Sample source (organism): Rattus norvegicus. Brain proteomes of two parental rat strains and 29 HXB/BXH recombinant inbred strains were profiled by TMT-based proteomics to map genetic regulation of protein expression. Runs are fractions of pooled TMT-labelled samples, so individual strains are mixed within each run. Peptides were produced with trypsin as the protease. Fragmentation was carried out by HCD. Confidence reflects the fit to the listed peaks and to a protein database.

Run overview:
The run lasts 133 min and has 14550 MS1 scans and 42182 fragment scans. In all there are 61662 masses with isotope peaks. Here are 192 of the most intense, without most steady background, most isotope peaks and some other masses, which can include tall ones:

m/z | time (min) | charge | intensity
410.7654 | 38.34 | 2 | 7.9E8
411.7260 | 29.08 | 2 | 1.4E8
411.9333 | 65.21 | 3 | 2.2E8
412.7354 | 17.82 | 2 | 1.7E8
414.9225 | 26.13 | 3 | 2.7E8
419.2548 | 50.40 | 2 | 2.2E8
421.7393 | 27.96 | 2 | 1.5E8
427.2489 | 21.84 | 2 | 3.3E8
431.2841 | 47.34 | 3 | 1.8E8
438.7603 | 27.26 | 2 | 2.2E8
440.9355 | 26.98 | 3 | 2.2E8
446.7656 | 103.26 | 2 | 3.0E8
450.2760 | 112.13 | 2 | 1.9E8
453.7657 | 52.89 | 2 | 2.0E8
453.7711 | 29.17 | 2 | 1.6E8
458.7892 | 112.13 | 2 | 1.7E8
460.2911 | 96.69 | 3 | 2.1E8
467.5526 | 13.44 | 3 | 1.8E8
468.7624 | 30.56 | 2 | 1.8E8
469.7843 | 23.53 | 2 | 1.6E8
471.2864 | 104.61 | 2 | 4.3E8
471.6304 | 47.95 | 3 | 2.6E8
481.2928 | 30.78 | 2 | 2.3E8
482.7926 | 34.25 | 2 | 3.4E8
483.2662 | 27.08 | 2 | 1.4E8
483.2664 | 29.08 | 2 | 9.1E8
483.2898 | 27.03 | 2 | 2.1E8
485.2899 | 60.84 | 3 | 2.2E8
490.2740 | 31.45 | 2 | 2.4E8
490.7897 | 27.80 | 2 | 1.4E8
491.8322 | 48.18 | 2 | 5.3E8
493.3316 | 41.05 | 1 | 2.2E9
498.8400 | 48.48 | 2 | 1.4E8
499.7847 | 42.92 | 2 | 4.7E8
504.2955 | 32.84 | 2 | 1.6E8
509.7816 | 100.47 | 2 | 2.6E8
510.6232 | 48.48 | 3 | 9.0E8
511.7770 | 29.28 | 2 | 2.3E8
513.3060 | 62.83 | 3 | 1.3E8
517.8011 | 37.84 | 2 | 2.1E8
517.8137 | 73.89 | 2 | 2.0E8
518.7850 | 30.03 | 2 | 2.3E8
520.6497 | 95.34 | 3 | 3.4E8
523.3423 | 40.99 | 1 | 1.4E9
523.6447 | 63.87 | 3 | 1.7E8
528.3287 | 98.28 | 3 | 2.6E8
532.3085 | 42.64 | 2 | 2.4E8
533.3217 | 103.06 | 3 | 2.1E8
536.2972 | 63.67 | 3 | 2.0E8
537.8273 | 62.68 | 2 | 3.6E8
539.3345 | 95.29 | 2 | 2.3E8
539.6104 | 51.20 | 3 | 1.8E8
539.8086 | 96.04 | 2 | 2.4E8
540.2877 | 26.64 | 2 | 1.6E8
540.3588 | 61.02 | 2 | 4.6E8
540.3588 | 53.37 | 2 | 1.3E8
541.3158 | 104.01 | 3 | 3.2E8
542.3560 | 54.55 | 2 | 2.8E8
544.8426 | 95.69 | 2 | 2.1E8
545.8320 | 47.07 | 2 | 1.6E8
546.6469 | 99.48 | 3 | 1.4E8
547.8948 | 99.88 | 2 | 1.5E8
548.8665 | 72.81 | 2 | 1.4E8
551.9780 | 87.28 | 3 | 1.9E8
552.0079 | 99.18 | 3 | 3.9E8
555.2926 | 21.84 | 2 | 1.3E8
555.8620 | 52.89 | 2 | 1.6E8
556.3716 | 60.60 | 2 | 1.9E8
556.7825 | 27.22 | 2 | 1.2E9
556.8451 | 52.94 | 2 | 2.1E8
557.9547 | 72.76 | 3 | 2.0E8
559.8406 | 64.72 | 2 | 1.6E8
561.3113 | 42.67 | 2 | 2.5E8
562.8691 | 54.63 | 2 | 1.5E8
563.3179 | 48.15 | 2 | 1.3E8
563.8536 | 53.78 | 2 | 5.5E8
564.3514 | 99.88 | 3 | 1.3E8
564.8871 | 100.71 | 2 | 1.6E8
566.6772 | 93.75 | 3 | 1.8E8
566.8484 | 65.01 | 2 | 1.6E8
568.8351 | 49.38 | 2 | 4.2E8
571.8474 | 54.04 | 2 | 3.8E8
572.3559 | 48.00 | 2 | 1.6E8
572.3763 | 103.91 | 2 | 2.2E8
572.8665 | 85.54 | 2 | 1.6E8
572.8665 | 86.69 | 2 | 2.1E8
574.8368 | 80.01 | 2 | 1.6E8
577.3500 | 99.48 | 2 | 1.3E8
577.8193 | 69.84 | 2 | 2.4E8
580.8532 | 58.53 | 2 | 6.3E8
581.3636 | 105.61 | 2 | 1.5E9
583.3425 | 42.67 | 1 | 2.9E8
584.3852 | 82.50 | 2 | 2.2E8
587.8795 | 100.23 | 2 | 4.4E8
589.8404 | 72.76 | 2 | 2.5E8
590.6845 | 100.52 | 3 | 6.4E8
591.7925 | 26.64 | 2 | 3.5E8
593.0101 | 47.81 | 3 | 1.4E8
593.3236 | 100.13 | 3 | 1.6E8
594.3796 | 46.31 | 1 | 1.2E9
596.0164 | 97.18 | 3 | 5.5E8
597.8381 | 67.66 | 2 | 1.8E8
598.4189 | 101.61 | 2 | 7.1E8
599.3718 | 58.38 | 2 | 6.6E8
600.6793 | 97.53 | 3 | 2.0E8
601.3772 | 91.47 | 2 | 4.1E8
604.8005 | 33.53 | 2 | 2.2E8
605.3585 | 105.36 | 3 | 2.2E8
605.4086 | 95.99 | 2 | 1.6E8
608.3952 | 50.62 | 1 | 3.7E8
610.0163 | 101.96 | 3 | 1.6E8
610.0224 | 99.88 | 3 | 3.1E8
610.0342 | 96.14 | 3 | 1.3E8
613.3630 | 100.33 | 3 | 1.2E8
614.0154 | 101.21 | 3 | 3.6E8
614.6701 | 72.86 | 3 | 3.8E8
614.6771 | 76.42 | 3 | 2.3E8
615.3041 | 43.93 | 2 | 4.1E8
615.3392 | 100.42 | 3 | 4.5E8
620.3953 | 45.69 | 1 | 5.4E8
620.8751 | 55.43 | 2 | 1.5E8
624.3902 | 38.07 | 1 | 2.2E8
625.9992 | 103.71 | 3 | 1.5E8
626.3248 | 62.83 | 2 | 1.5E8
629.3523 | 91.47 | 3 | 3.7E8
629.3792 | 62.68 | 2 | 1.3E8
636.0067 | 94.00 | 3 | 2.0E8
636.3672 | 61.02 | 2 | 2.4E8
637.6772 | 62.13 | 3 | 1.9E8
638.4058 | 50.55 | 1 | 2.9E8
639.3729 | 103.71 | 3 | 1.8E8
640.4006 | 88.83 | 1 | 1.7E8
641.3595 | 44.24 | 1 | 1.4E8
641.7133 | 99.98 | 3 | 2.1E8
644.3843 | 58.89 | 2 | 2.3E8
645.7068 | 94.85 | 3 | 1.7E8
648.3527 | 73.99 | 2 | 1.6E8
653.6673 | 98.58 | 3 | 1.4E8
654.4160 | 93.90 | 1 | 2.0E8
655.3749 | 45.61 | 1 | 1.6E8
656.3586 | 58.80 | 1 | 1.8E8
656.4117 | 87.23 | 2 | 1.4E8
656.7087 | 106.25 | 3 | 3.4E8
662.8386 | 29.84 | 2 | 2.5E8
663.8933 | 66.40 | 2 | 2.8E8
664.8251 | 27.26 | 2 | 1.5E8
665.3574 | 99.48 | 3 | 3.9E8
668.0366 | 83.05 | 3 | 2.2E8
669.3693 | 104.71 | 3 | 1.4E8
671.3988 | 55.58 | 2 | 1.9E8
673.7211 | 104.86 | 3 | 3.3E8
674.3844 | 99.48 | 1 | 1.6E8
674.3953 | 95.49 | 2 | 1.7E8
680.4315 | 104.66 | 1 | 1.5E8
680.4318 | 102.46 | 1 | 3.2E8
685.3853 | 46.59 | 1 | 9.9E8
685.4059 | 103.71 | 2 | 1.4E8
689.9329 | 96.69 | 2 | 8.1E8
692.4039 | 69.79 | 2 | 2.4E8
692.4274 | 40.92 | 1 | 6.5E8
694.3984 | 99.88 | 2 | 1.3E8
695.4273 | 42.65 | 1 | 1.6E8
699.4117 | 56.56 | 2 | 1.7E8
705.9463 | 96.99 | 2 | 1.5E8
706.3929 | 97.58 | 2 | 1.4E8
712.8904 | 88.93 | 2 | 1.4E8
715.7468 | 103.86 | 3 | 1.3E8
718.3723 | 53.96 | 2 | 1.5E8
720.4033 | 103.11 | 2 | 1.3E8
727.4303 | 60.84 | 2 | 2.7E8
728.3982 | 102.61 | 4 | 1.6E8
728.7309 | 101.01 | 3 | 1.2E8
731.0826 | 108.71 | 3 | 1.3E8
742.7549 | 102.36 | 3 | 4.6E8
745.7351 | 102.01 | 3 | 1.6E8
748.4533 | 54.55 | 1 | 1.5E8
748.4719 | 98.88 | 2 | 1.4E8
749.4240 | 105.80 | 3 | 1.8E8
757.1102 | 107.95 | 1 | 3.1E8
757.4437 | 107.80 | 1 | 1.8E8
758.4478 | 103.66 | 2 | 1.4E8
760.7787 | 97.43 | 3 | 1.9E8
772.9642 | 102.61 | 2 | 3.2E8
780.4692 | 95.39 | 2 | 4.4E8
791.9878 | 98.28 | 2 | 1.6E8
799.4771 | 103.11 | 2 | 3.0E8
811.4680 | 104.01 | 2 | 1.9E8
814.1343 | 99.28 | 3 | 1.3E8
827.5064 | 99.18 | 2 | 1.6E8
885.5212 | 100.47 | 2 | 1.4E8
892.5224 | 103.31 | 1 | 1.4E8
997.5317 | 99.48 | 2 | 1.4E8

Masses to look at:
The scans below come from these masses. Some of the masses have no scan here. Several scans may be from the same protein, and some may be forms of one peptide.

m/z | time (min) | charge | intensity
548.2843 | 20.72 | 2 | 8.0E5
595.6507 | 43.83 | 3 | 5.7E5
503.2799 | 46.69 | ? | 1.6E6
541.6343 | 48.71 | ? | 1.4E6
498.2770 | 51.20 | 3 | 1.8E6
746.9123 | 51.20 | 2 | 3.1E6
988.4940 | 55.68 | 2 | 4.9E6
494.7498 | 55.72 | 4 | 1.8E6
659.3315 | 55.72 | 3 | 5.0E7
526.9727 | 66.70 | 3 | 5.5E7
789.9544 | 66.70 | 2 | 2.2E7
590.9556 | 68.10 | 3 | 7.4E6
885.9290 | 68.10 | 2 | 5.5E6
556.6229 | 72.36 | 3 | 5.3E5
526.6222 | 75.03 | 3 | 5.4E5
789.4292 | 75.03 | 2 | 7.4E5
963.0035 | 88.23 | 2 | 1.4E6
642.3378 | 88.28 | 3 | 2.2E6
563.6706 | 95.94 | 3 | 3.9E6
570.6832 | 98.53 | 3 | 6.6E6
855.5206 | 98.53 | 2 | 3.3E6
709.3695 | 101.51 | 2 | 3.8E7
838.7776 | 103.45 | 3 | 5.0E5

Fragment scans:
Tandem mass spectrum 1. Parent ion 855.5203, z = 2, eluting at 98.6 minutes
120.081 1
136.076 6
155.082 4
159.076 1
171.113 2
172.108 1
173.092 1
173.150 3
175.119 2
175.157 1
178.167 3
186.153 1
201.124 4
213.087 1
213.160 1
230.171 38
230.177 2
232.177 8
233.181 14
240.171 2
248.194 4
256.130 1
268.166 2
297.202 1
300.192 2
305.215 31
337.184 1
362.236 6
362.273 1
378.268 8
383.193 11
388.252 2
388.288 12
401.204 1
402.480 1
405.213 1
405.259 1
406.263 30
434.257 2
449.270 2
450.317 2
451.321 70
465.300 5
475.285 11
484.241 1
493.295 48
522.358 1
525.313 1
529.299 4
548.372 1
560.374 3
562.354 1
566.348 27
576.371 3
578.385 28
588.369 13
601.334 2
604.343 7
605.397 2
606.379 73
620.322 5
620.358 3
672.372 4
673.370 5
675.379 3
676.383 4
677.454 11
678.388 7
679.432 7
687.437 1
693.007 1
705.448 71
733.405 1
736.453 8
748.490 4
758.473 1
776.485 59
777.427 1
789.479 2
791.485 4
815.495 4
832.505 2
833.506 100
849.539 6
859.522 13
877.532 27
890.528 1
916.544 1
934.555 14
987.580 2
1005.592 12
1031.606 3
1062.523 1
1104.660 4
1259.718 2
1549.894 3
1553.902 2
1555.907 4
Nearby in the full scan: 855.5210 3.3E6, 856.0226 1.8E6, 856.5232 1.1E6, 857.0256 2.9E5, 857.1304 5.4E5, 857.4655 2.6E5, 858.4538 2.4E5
Best match: (+304.21)-TSLVATPGIDK(+304.21)
Confidence: 0.99
Protein: HID1 domain containing (Hid1, D4A0C3)
What each peak is: 155.08 -> int PG, 171.11 -> int VA, 173.09 -> int AT, 201.12 -> int SL, 213.16 -> int LV, 256.13 -> int TPG, 268.17 -> int PGI, 300.19 -> int SLV, 305.22 -> cleaved tag, 378.27 -> a1, 383.19 -> int PGID, 406.26 -> b1, 451.32 -> y1, 465.30 -> a2, 475.29 -> b2-18, 493.30 -> b2, 566.35 -> y2, 578.39 -> a3, 588.37 -> b3-18, 606.38 -> b3, 677.45 -> a4, 679.43 -> y3, 687.44 -> b4-18, 705.45 -> b4, 736.45 -> y4, 748.49 -> a5, 758.47 -> b5-18, 776.49 -> b5, 815.50 -> y5-18, 833.51 -> y5, 849.54 -> a6, 859.52 -> b6-18, 877.53 -> b6, 916.54 -> y6-18, 934.56 -> y6, 987.58 -> y7-18, 1005.59 -> y7, 1031.61 -> b8, 1104.66 -> y8, 1259.72 -> b10

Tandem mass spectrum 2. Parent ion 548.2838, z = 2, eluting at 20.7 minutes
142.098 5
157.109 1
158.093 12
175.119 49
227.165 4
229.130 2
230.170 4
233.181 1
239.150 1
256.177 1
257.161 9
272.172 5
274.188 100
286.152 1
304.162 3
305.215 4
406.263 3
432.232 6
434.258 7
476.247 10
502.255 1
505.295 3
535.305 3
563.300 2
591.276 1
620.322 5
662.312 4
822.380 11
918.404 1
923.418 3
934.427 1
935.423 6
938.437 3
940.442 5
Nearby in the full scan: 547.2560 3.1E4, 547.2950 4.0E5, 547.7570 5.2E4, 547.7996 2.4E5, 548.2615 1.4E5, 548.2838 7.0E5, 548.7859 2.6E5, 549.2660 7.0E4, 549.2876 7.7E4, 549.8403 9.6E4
Best match: (+304.21)-EADSDVR
Confidence: 0.98
Protein: Centrosomal protein of 104 kDa (Cep104, D3Z8X7)
What each peak is: 157.11 -> y1-18, 158.09 -> y1-17, 175.12 -> y1, 256.18 -> y2-18, 257.16 -> y2-17, 274.19 -> y2, 305.22 -> cleaved tag, 406.26 -> a1, 434.26 -> b1, 476.25 -> y4, 505.30 -> b2, 591.28 -> y5, 620.32 -> b3, 662.31 -> y6, 822.38 -> b5

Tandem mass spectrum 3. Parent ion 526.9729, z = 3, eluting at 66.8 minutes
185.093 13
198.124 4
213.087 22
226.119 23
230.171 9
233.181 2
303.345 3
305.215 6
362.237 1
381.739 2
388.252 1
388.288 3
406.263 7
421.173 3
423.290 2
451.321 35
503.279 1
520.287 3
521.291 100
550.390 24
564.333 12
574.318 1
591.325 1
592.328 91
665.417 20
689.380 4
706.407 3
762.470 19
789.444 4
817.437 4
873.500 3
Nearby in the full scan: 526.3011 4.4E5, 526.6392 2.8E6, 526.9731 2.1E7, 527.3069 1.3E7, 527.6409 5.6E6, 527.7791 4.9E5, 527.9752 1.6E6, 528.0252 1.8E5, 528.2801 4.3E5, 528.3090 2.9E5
Best match: (+304.21)-TDAPQPDVK(+304.21)
Confidence: 0.99
Protein: Calnexin (Canx, P35565)
What each peak is: 185.09 -> int PD-28, 198.12 -> int PQ-28, 213.09 -> int PD, 226.12 -> int PQ, 305.22 -> cleaved tag, 381.74 -> y4^2, 406.26 -> b1, 451.32 -> y1, 503.28 -> b2-18, 521.29 -> b2, 550.39 -> y2, 564.33 -> a3, 574.32 -> b3-18, 592.33 -> b3, 665.42 -> y3, 689.38 -> b4, 762.47 -> y4, 789.44 -> a5, 817.44 -> b5, 873.50 -> y5-17

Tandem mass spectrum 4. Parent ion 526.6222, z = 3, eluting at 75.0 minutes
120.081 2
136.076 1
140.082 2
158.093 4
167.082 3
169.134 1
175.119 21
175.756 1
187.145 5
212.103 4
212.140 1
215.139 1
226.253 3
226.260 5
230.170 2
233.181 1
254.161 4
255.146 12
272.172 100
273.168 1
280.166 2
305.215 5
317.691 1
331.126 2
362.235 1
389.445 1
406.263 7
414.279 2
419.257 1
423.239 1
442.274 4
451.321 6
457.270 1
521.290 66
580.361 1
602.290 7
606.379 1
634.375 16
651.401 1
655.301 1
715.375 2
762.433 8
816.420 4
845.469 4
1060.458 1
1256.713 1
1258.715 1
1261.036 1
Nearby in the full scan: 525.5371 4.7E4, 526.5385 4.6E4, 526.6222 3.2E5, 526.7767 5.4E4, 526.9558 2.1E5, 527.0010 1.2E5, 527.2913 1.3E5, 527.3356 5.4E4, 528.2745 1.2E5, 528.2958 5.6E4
Best match: (+304.21)-TDLQTITNDPR
Confidence: 0.99
Protein: Collagen alpha-3(VI) chain (Col6a3, A0A8I6AHL9)
What each peak is: 158.09 -> y1-17, 175.12 -> y1, 187.15 -> int TI-28, 215.14 -> int TI, 254.16 -> y2-18, 255.15 -> y2-17, 272.17 -> y2, 305.22 -> cleaved tag, 331.13 -> int TND, 406.26 -> b1, 521.29 -> b2, 602.29 -> y5, 606.38 -> a3, 634.38 -> b3, 715.38 -> y6, 762.43 -> b4, 816.42 -> y7, 845.47 -> b5-18

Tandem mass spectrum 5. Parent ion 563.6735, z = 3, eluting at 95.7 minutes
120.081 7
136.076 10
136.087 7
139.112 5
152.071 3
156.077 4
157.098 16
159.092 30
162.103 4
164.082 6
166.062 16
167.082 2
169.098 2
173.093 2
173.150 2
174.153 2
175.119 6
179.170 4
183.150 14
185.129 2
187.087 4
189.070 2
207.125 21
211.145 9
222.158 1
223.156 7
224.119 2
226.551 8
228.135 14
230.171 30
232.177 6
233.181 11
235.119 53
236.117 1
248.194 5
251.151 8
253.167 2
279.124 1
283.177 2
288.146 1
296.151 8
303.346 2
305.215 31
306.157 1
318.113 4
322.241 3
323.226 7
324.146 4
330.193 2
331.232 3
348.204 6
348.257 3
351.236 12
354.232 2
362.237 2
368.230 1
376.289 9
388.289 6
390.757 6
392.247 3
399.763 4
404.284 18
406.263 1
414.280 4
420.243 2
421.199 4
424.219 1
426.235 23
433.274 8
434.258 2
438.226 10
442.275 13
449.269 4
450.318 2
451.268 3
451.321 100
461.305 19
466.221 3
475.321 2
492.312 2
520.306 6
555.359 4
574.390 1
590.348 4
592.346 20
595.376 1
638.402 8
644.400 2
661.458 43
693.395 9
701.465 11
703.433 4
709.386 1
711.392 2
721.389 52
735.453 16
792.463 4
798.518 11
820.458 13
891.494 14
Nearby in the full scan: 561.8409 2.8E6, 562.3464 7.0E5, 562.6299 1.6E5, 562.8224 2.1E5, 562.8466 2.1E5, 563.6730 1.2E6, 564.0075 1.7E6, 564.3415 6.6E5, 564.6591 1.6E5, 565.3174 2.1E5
Best match: (+304.21)-VGMEVAPHLK(+304.21)
Confidence: 0.99
Protein: VPS35 endosomal protein-sorting factor-like (Vps35l, Q5XI83)
What each peak is: 305.22 -> cleaved tag, 306.16 -> int APH, 318.11 -> int GME, 348.20 -> int PHL, 351.24 -> y3^2, 376.29 -> a1, 399.76 -> y4^2, 404.28 -> b1, 451.32 -> y1, 461.31 -> b2, 592.35 -> b3, 693.40 -> a4, 701.47 -> y3, 721.39 -> b4, 792.46 -> a5, 798.52 -> y4, 820.46 -> b5, 891.49 -> b6

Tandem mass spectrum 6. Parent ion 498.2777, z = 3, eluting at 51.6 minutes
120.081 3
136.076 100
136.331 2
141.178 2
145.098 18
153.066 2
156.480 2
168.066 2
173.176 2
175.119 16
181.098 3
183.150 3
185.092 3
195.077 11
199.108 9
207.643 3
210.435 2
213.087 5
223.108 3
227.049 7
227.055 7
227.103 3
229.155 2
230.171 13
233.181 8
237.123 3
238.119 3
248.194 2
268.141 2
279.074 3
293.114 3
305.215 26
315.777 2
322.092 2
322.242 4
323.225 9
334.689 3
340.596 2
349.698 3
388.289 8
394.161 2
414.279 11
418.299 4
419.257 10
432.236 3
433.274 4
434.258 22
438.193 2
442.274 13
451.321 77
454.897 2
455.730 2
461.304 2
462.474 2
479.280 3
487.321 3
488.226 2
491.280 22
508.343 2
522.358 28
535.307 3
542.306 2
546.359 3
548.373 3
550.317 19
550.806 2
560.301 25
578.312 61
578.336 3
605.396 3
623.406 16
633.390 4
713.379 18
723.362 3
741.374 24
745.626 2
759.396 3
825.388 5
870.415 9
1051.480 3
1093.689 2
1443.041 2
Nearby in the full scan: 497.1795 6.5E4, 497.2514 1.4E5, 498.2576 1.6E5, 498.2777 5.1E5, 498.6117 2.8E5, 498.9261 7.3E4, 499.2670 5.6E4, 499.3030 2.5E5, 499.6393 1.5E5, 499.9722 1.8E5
Best match: (+304.21)-EGSYETAK(+304.21)
Confidence: 0.99
Protein: Neurogenic locus notch homolog protein 1 (Notch1, Q07008)
What each peak is: 136.08 -> immonium Y, 293.11 -> int YE, 305.22 -> cleaved tag, 394.16 -> int YET, 434.26 -> b1, 451.32 -> y1, 491.28 -> b2, 522.36 -> y2, 550.32 -> a3, 560.30 -> b3-18, 578.31 -> b3, 605.40 -> y3-18, 623.41 -> y3, 713.38 -> a4, 723.36 -> b4-18, 741.37 -> b4, 870.42 -> b5

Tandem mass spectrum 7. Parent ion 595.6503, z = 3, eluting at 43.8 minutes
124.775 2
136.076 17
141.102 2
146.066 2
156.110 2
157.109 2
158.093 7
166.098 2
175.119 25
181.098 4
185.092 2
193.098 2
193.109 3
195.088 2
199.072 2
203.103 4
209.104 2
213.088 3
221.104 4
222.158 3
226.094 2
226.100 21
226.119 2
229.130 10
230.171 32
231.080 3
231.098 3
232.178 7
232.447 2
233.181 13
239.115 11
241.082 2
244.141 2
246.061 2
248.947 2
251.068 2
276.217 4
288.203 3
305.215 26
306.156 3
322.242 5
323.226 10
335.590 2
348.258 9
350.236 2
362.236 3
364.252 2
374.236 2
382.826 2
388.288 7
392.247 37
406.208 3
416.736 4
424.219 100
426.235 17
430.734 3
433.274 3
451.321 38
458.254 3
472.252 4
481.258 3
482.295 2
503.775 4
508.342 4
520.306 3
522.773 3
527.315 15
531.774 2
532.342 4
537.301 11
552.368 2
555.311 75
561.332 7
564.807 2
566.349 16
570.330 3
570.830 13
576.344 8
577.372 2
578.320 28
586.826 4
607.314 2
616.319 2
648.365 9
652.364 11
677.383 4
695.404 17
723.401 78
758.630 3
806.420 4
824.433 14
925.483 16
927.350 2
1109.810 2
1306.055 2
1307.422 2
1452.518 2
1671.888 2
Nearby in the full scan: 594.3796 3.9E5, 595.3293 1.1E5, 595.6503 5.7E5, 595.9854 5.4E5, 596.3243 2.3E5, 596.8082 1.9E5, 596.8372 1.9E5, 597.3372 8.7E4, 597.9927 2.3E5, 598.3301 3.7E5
Best match: (+304.21)-SYPAHTEEDK(+304.21)
Confidence: 0.99
Protein: Regulator of microtubule dynamics protein 1 (Rmdn1, Q4G069)
What each peak is: 136.08 -> immonium Y, 203.10 -> int TE-28, 209.10 -> int AH, 213.09 -> int TE-18, 221.10 -> int HT-18, 231.10 -> int TE, 239.12 -> int HT, 305.22 -> cleaved tag, 306.16 -> int PAH, 364.25 -> a1, 392.25 -> b1, 430.73 -> b5^2, 451.32 -> y1, 472.25 -> b6-18^2, 481.26 -> b6^2, 522.77 -> y6-18^2, 527.32 -> a2, 531.77 -> y6^2, 537.30 -> b2-18, 555.31 -> b2, 566.35 -> y2, 652.36 -> b3, 677.38 -> y3-18, 695.40 -> a4, 723.40 -> b4, 806.42 -> y4-18, 824.43 -> y4, 925.48 -> y5

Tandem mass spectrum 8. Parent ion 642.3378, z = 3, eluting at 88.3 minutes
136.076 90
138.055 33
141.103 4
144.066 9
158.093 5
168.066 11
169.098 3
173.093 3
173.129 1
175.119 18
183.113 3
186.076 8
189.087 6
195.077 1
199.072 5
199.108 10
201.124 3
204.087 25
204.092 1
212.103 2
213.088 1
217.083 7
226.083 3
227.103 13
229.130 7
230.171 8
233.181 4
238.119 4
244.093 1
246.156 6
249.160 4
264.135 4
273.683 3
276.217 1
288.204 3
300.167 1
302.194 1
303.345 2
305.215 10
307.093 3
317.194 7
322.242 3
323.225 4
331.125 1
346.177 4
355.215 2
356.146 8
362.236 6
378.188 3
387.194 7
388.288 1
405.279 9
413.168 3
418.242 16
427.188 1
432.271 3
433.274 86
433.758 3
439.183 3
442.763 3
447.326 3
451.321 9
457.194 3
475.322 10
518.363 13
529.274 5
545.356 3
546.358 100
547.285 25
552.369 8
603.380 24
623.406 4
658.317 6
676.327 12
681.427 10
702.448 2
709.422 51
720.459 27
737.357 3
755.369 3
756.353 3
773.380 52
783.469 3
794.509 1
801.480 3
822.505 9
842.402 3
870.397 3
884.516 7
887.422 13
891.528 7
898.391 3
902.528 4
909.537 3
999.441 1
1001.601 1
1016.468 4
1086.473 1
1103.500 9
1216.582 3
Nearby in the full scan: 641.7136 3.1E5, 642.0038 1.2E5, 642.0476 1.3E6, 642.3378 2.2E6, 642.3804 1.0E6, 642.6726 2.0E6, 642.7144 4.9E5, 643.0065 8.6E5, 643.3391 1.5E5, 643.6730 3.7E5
Best match: (+304.21)-QIYLSENPEETAAR
Confidence: 0.99
Protein: Adaptor protein, phosphotyrosine interacting with PH domain and leucine zipper 1 (Appl1, D3ZWA8)
What each peak is: 136.08 -> immonium Y, 158.09 -> y1-17, 173.09 -> int TA, 173.13 -> int LS-28, 175.12 -> y1, 183.11 -> int LS-18, 189.09 -> int SE-28, 199.07 -> int SE-18, 199.11 -> int PE-28, 201.12 -> int LS, 212.10 -> int NP, 217.08 -> int SE, 226.08 -> int EN-18, 227.10 -> int PE, 229.13 -> y2-17, 244.09 -> int EN, 246.16 -> y2, 300.17 -> y3-17, 305.22 -> cleaved tag, 317.19 -> y3, 331.13 -> int SEN, 356.15 -> int PEE, 378.19 -> y7-18^2, 387.19 -> y7^2, 405.28 -> a1, 418.24 -> y4, 433.27 -> b1, 457.19 -> int PEET, 518.36 -> a2, 529.27 -> y5-18, 546.36 -> b2, 547.29 -> y5, 658.32 -> y6-18, 676.33 -> y6, 681.43 -> a3, 709.42 -> b3, 755.37 -> y7-18, 756.35 -> y7-17, 773.38 -> y7, 794.51 -> a4, 822.51 -> b4, 870.40 -> y8-17, 887.42 -> y8, 891.53 -> b5-18, 909.54 -> b5, 999.44 -> y9-17, 1016.47 -> y9, 1086.47 -> y10-17, 1103.50 -> y10, 1216.58 -> y11

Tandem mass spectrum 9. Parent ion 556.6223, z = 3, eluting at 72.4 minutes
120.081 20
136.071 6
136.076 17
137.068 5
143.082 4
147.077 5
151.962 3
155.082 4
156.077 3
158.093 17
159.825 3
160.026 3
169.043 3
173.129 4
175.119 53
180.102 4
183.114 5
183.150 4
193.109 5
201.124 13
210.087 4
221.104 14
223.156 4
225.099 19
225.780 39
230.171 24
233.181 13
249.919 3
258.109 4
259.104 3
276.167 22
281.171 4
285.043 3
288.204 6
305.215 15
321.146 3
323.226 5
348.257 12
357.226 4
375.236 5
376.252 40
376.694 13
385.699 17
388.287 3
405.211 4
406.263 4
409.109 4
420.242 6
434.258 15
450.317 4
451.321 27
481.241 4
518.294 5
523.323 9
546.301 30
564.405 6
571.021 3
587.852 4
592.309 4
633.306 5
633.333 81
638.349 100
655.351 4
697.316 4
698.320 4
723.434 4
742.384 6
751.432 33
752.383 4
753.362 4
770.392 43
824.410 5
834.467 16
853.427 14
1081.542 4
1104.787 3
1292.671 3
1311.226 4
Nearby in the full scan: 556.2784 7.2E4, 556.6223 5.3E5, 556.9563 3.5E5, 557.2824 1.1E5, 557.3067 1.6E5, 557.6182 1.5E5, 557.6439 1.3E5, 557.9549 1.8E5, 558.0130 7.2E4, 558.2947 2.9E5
Best match: (+304.21)-AFDLM(+15.99)HSGNSIR
Confidence: 0.99
Protein: Alcohol dehydrogenase class-3 (Adh5, P12711)
What each peak is: 120.08 -> immonium F, 158.09 -> y1-17, 173.13 -> int SI-28, 175.12 -> y1, 183.11 -> int SI-18, 201.12 -> int SI, 225.10 -> int HS, 259.10 -> int SGN, 288.20 -> y2, 305.22 -> cleaved tag, 348.26 -> a1, 357.23 -> y3-18, 375.24 -> y3, 376.25 -> b1, 376.69 -> y7-18^2, 385.70 -> y7^2, 523.32 -> b2, 546.30 -> y5, 633.33 -> y6, 638.35 -> b3, 723.43 -> a4, 751.43 -> b4, 752.38 -> y7-18, 753.36 -> y7-17, 770.39 -> y7, 834.47 -> b5-64, 853.43 -> y8-64, 1081.54 -> y10-64

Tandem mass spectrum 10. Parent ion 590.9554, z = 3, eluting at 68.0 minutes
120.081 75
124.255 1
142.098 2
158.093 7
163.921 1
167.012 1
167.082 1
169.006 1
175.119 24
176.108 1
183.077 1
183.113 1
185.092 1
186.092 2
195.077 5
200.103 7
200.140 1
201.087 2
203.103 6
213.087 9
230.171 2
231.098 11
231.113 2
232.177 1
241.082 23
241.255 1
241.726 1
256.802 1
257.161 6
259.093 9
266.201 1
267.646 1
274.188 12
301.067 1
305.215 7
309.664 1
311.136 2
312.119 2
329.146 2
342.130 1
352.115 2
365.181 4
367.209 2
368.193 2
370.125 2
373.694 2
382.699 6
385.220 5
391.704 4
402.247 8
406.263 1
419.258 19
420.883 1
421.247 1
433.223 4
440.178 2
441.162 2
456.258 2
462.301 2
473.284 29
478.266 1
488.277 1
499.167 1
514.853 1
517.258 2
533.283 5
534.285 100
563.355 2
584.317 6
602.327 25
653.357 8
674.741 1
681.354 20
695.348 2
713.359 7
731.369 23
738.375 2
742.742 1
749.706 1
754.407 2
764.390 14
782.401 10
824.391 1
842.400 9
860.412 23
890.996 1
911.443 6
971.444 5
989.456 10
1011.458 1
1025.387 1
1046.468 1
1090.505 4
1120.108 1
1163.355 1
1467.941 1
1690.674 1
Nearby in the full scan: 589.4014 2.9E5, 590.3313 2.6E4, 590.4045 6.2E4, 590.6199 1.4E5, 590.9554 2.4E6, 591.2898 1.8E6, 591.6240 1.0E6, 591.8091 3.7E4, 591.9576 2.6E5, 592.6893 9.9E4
Best match: (+304.21)-NDFTEEEEAQVR
Confidence: 0.99
Protein: S-phase kinase-associated protein 1 (Skp1, Q6PEC4)
What each peak is: 120.08 -> immonium F, 158.09 -> y1-17, 175.12 -> y1, 183.08 -> int EA-18, 200.10 -> int AQ, 201.09 -> int EA, 203.10 -> int TE-28, 213.09 -> int TE-18, 231.10 -> int TE, 241.08 -> int EE-18, 257.16 -> y2-17, 259.09 -> int EE, 274.19 -> y2, 305.22 -> cleaved tag, 311.14 -> int EAQ-18, 329.15 -> int EAQ, 385.22 -> y3-17, 402.25 -> y3, 419.26 -> b1, 456.26 -> y4-17, 473.28 -> y4, 517.26 -> b2-17, 534.29 -> b2, 584.32 -> y5-18, 602.33 -> y5, 653.36 -> a3, 681.35 -> b3, 713.36 -> y6-18, 731.37 -> y6, 754.41 -> a4, 764.39 -> b4-18, 782.40 -> b4, 842.40 -> y7-18, 860.41 -> y7, 911.44 -> b5, 971.44 -> y8-18, 989.46 -> y8, 1090.51 -> y9

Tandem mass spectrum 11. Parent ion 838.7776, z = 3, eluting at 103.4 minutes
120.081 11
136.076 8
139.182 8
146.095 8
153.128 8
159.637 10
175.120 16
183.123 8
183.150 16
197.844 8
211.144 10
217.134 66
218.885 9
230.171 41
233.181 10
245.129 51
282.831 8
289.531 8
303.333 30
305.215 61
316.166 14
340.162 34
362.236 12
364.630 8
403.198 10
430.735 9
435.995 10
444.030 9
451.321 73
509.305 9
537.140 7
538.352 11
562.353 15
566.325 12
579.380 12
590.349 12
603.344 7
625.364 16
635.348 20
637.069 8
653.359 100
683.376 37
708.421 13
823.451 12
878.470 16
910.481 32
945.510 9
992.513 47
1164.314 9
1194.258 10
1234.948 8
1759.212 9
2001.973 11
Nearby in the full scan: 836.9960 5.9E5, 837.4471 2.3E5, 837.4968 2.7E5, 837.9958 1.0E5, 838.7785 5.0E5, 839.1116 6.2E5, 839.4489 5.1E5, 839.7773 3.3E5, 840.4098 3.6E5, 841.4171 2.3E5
Best match: (+304.21)-GFGSPQNPFASPLSDEQK(+304.21)
Confidence: 0.99
Protein: Nucleoporin NUP42 (Nup42, A6K571)
What each peak is: 120.08 -> immonium F, 305.22 -> cleaved tag, 316.17 -> int PFA, 340.16 -> int PQN, 362.24 -> b1, 403.20 -> int PFAS, 451.32 -> y1, 509.31 -> b2, 562.35 -> y2-17, 566.33 -> b3, 579.38 -> y2, 625.36 -> a4, 635.35 -> b4-18, 653.36 -> b4, 708.42 -> y3, 823.45 -> y4, 878.47 -> b6, 910.48 -> y5, 992.51 -> b7

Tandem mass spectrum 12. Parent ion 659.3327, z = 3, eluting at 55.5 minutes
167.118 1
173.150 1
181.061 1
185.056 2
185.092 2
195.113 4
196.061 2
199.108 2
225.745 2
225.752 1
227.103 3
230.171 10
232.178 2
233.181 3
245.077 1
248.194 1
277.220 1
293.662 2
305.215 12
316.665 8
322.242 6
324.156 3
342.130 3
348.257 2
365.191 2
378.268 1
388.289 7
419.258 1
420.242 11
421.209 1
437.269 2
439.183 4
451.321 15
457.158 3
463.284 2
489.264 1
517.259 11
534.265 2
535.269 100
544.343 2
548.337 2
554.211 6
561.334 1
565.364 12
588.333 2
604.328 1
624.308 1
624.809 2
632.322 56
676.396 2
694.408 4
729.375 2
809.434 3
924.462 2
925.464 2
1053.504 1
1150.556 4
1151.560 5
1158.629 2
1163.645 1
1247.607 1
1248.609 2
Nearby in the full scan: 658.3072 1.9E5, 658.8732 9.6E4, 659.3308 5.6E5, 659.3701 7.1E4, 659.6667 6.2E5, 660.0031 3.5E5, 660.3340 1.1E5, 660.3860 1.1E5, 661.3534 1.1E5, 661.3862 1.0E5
Best match: (+304.21)-DDPPPPEDDENK(+304.21)
Confidence: 0.99
Protein: S-phase kinase-associated protein 1 (Skp1, Q6PEC4)
What each peak is: 167.12 -> int PP-28, 195.11 -> int PP, 199.11 -> int PE-28, 227.10 -> int PE, 245.08 -> int ED, 305.22 -> cleaved tag, 324.16 -> int PPE, 342.13 -> int PED, 420.24 -> b1, 421.21 -> int PPPE, 439.18 -> int PPED, 451.32 -> y1, 457.16 -> int PEDD, 517.26 -> b2-18, 535.27 -> b2, 548.34 -> y2-17, 554.21 -> int PPEDD, 565.36 -> y2, 604.33 -> a3, 624.31 -> y8^2, 632.32 -> b3, 676.40 -> y3-18, 694.41 -> y3, 729.38 -> b4, 809.43 -> y4, 924.46 -> y5, 925.46 -> y5 iso1, 1053.50 -> y6, 1150.56 -> y7, 1151.56 -> y7 iso1, 1247.61 -> y8, 1248.61 -> y8 iso1

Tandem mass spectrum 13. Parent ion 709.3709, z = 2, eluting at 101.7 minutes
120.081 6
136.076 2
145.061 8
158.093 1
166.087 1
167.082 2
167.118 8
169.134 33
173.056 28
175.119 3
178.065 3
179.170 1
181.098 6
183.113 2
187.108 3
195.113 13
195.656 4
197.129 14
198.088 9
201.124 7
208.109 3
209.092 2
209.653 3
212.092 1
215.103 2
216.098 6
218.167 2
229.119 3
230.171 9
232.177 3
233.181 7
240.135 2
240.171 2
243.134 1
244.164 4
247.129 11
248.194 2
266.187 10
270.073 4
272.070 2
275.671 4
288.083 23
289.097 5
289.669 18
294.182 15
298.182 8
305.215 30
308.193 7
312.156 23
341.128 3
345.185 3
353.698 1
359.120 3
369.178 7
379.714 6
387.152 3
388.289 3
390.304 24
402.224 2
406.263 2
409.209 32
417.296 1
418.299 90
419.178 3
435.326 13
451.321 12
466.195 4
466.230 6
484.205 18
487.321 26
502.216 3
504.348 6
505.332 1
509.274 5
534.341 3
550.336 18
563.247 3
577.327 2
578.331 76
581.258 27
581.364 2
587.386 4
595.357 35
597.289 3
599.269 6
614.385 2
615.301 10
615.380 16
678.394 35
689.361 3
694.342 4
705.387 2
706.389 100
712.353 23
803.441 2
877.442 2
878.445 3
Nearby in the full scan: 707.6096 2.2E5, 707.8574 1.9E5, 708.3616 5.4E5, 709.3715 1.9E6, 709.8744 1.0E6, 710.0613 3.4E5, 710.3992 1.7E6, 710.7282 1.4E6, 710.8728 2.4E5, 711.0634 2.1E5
Best match: (+304.21)-LC(+57.02)QPPVDGDL
Confidence: 0.99
Protein: Phosphatidylinositol 3,4,5-trisphosphate-dependent Rac exchanger 1 protein (Prex1, A0A8I6GLR6)
What each peak is: 229.12 -> y2-18, 247.13 -> y2, 288.08 -> int DGD, 294.18 -> int PPV, 305.22 -> cleaved tag, 312.16 -> int PVD, 369.18 -> int PVDG, 387.15 -> int VDGD, 390.30 -> a1, 409.21 -> int PPVD, 418.30 -> b1, 419.18 -> y4, 466.23 -> int PPVDG, 484.21 -> int PVDGD, 550.34 -> a2, 578.33 -> b2, 581.26 -> int PPVDGD, 597.29 -> y6-18, 615.30 -> y6, 678.39 -> a3, 689.36 -> b3-17, 694.34 -> y7-18, 706.39 -> b3, 712.35 -> y7, 803.44 -> b4

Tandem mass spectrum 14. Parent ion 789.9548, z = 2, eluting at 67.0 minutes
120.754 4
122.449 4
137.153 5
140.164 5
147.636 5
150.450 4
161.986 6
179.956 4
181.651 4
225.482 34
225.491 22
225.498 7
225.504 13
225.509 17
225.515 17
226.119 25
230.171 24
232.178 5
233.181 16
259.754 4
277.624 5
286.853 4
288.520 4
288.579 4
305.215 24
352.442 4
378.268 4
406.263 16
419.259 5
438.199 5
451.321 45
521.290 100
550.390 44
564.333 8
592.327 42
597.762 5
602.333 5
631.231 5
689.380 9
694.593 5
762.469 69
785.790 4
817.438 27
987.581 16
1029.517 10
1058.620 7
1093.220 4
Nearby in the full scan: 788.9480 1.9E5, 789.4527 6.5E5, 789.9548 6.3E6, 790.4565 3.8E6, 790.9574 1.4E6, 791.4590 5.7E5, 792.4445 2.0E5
Same neutral mass as scan 3, in a different charge state and at about the same time. The peaks in common include scan 3's b1, b2, b3, b4, b5, y1, y2 and y4.
Best match: (+304.21)-TDAPQPDVK(+304.21)
Confidence: 0.99
Protein: Calnexin (Canx, P35565)
What each peak is: 226.12 -> int PQ, 305.22 -> cleaved tag, 378.27 -> a1, 406.26 -> b1, 438.20 -> int PQPD, 451.32 -> y1, 521.29 -> b2, 550.39 -> y2, 564.33 -> a3, 592.33 -> b3, 689.38 -> b4, 762.47 -> y4, 817.44 -> b5, 987.58 -> y6, 1029.52 -> b7, 1058.62 -> y7

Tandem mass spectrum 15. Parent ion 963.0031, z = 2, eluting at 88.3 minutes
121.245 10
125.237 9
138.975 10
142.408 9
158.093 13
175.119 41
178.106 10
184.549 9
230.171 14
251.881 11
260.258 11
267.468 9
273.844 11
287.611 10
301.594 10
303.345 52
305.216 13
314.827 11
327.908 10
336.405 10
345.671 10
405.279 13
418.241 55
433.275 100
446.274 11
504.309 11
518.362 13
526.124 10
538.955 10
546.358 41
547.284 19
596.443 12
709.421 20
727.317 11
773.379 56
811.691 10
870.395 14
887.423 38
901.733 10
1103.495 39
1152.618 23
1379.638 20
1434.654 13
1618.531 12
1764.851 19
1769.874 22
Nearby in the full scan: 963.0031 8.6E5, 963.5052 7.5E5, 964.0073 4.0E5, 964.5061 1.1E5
The same neutral mass as scan 8, in a different charge state and at about the same time. The peaks in common include scan 8's b2, b3, y1, y4, y5, y7, y8 and y10.
Best match: (+304.21)-QIYLSENPEETAAR
Confidence: 0.99
Protein: Adaptor protein, phosphotyrosine interacting with PH domain and leucine zipper 1 (Appl1, D3ZWA8)
What each peak is: 158.09 -> y1-17, 175.12 -> y1, 305.22 -> cleaved tag, 405.28 -> a1, 418.24 -> y4, 433.28 -> b1, 518.36 -> a2, 546.36 -> b2, 547.28 -> y5, 709.42 -> b3, 773.38 -> y7, 870.40 -> y8-17, 887.42 -> y8, 1103.50 -> y10, 1152.62 -> b7, 1379.64 -> y12

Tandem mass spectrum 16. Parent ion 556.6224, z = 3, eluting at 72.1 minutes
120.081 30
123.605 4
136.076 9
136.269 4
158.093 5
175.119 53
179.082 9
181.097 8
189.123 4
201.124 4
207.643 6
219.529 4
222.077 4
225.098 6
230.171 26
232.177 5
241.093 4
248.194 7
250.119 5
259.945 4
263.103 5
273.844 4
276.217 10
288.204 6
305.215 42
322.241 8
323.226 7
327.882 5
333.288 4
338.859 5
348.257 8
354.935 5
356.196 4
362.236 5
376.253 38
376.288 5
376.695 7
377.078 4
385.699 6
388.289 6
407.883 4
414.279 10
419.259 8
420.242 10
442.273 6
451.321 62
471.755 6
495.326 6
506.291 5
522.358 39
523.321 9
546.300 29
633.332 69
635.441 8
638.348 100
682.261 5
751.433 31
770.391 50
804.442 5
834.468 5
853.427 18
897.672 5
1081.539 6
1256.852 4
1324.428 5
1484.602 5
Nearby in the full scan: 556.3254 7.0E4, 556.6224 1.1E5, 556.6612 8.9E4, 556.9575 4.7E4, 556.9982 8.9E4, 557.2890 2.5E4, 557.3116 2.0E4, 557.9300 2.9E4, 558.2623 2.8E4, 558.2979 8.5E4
Same precursor as scan 9 and at about the same time. The peaks in common include scan 9's b3, b4, y1, y2, y5, y6, y7 and y7^2.
Best match: (+304.21)-AFDLM(+15.99)HSGNSIR
Confidence: 0.99
Protein: Alcohol dehydrogenase class-3 (Adh5, P12711)
What each peak is: 120.08 -> immonium F, 158.09 -> y1-17, 175.12 -> y1, 201.12 -> int SI, 225.10 -> int HS, 263.10 -> int FD, 288.20 -> y2, 305.22 -> cleaved tag, 348.26 -> a1, 376.25 -> b1, 376.70 -> y7-18^2, 385.70 -> y7^2, 495.33 -> a2, 523.32 -> b2, 546.30 -> y5, 633.33 -> y6, 638.35 -> b3, 751.43 -> b4, 770.39 -> y7, 834.47 -> b5-64, 853.43 -> y8-64, 1081.54 -> y10-64

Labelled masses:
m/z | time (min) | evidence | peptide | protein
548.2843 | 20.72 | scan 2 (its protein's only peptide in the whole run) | (+304.21)-EADSDVR | Cep104 (rests on one peptide)
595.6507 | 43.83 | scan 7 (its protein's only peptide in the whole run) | (+304.21)-SYPAHTEEDK(+304.21) | Rmdn1 (rests on one peptide)
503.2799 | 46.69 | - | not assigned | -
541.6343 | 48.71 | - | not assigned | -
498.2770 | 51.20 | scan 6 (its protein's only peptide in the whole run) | (+304.21)-EGSYETAK(+304.21) | Notch1 (rests on one peptide)
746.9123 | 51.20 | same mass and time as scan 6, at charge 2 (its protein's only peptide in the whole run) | (+304.21)-EGSYETAK(+304.21) | Notch1 (rests on one peptide)
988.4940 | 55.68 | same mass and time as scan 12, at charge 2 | (+304.21)-DDPPPPEDDENK(+304.21) | Skp1
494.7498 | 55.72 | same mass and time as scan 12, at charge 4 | (+304.21)-DDPPPPEDDENK(+304.21) | Skp1
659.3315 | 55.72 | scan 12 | (+304.21)-DDPPPPEDDENK(+304.21) | Skp1
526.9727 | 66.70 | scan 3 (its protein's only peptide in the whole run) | (+304.21)-TDAPQPDVK(+304.21) | Canx (rests on one peptide)
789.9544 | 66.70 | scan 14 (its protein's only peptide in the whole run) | (+304.21)-TDAPQPDVK(+304.21) | Canx (rests on one peptide)
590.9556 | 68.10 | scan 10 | (+304.21)-NDFTEEEEAQVR | Skp1
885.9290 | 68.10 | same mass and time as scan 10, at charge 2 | (+304.21)-NDFTEEEEAQVR | Skp1
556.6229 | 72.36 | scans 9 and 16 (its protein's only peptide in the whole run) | (+304.21)-AFDLM(+15.99)HSGNSIR | Adh5 (rests on one peptide)
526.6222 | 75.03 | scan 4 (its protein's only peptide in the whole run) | (+304.21)-TDLQTITNDPR | Col6a3 (rests on one peptide)
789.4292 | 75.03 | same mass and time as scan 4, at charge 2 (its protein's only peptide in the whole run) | (+304.21)-TDLQTITNDPR | Col6a3 (rests on one peptide)
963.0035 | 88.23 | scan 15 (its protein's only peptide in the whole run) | (+304.21)-QIYLSENPEETAAR | Appl1 (rests on one peptide)
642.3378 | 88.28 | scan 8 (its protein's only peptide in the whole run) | (+304.21)-QIYLSENPEETAAR | Appl1 (rests on one peptide)
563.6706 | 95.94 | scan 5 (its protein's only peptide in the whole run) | (+304.21)-VGMEVAPHLK(+304.21) | Vps35l (rests on one peptide)
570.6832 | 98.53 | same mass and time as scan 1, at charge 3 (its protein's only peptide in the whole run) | (+304.21)-TSLVATPGIDK(+304.21) | Hid1 (rests on one peptide)
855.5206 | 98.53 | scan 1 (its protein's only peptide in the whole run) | (+304.21)-TSLVATPGIDK(+304.21) | Hid1 (rests on one peptide)
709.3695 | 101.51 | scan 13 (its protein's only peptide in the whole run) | (+304.21)-LC(+57.02)QPPVDGDL | Prex1 (rests on one peptide)
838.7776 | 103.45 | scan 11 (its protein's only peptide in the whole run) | (+304.21)-GFGSPQNPFASPLSDEQK(+304.21) | Nup42 (rests on one peptide)

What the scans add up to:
- Scans 10 and 12: 2 peptides of S-phase kinase-associated protein 1 (Skp1, Q6PEC4). These scans cover residues 67-78 and 143-154 of its 163 residues.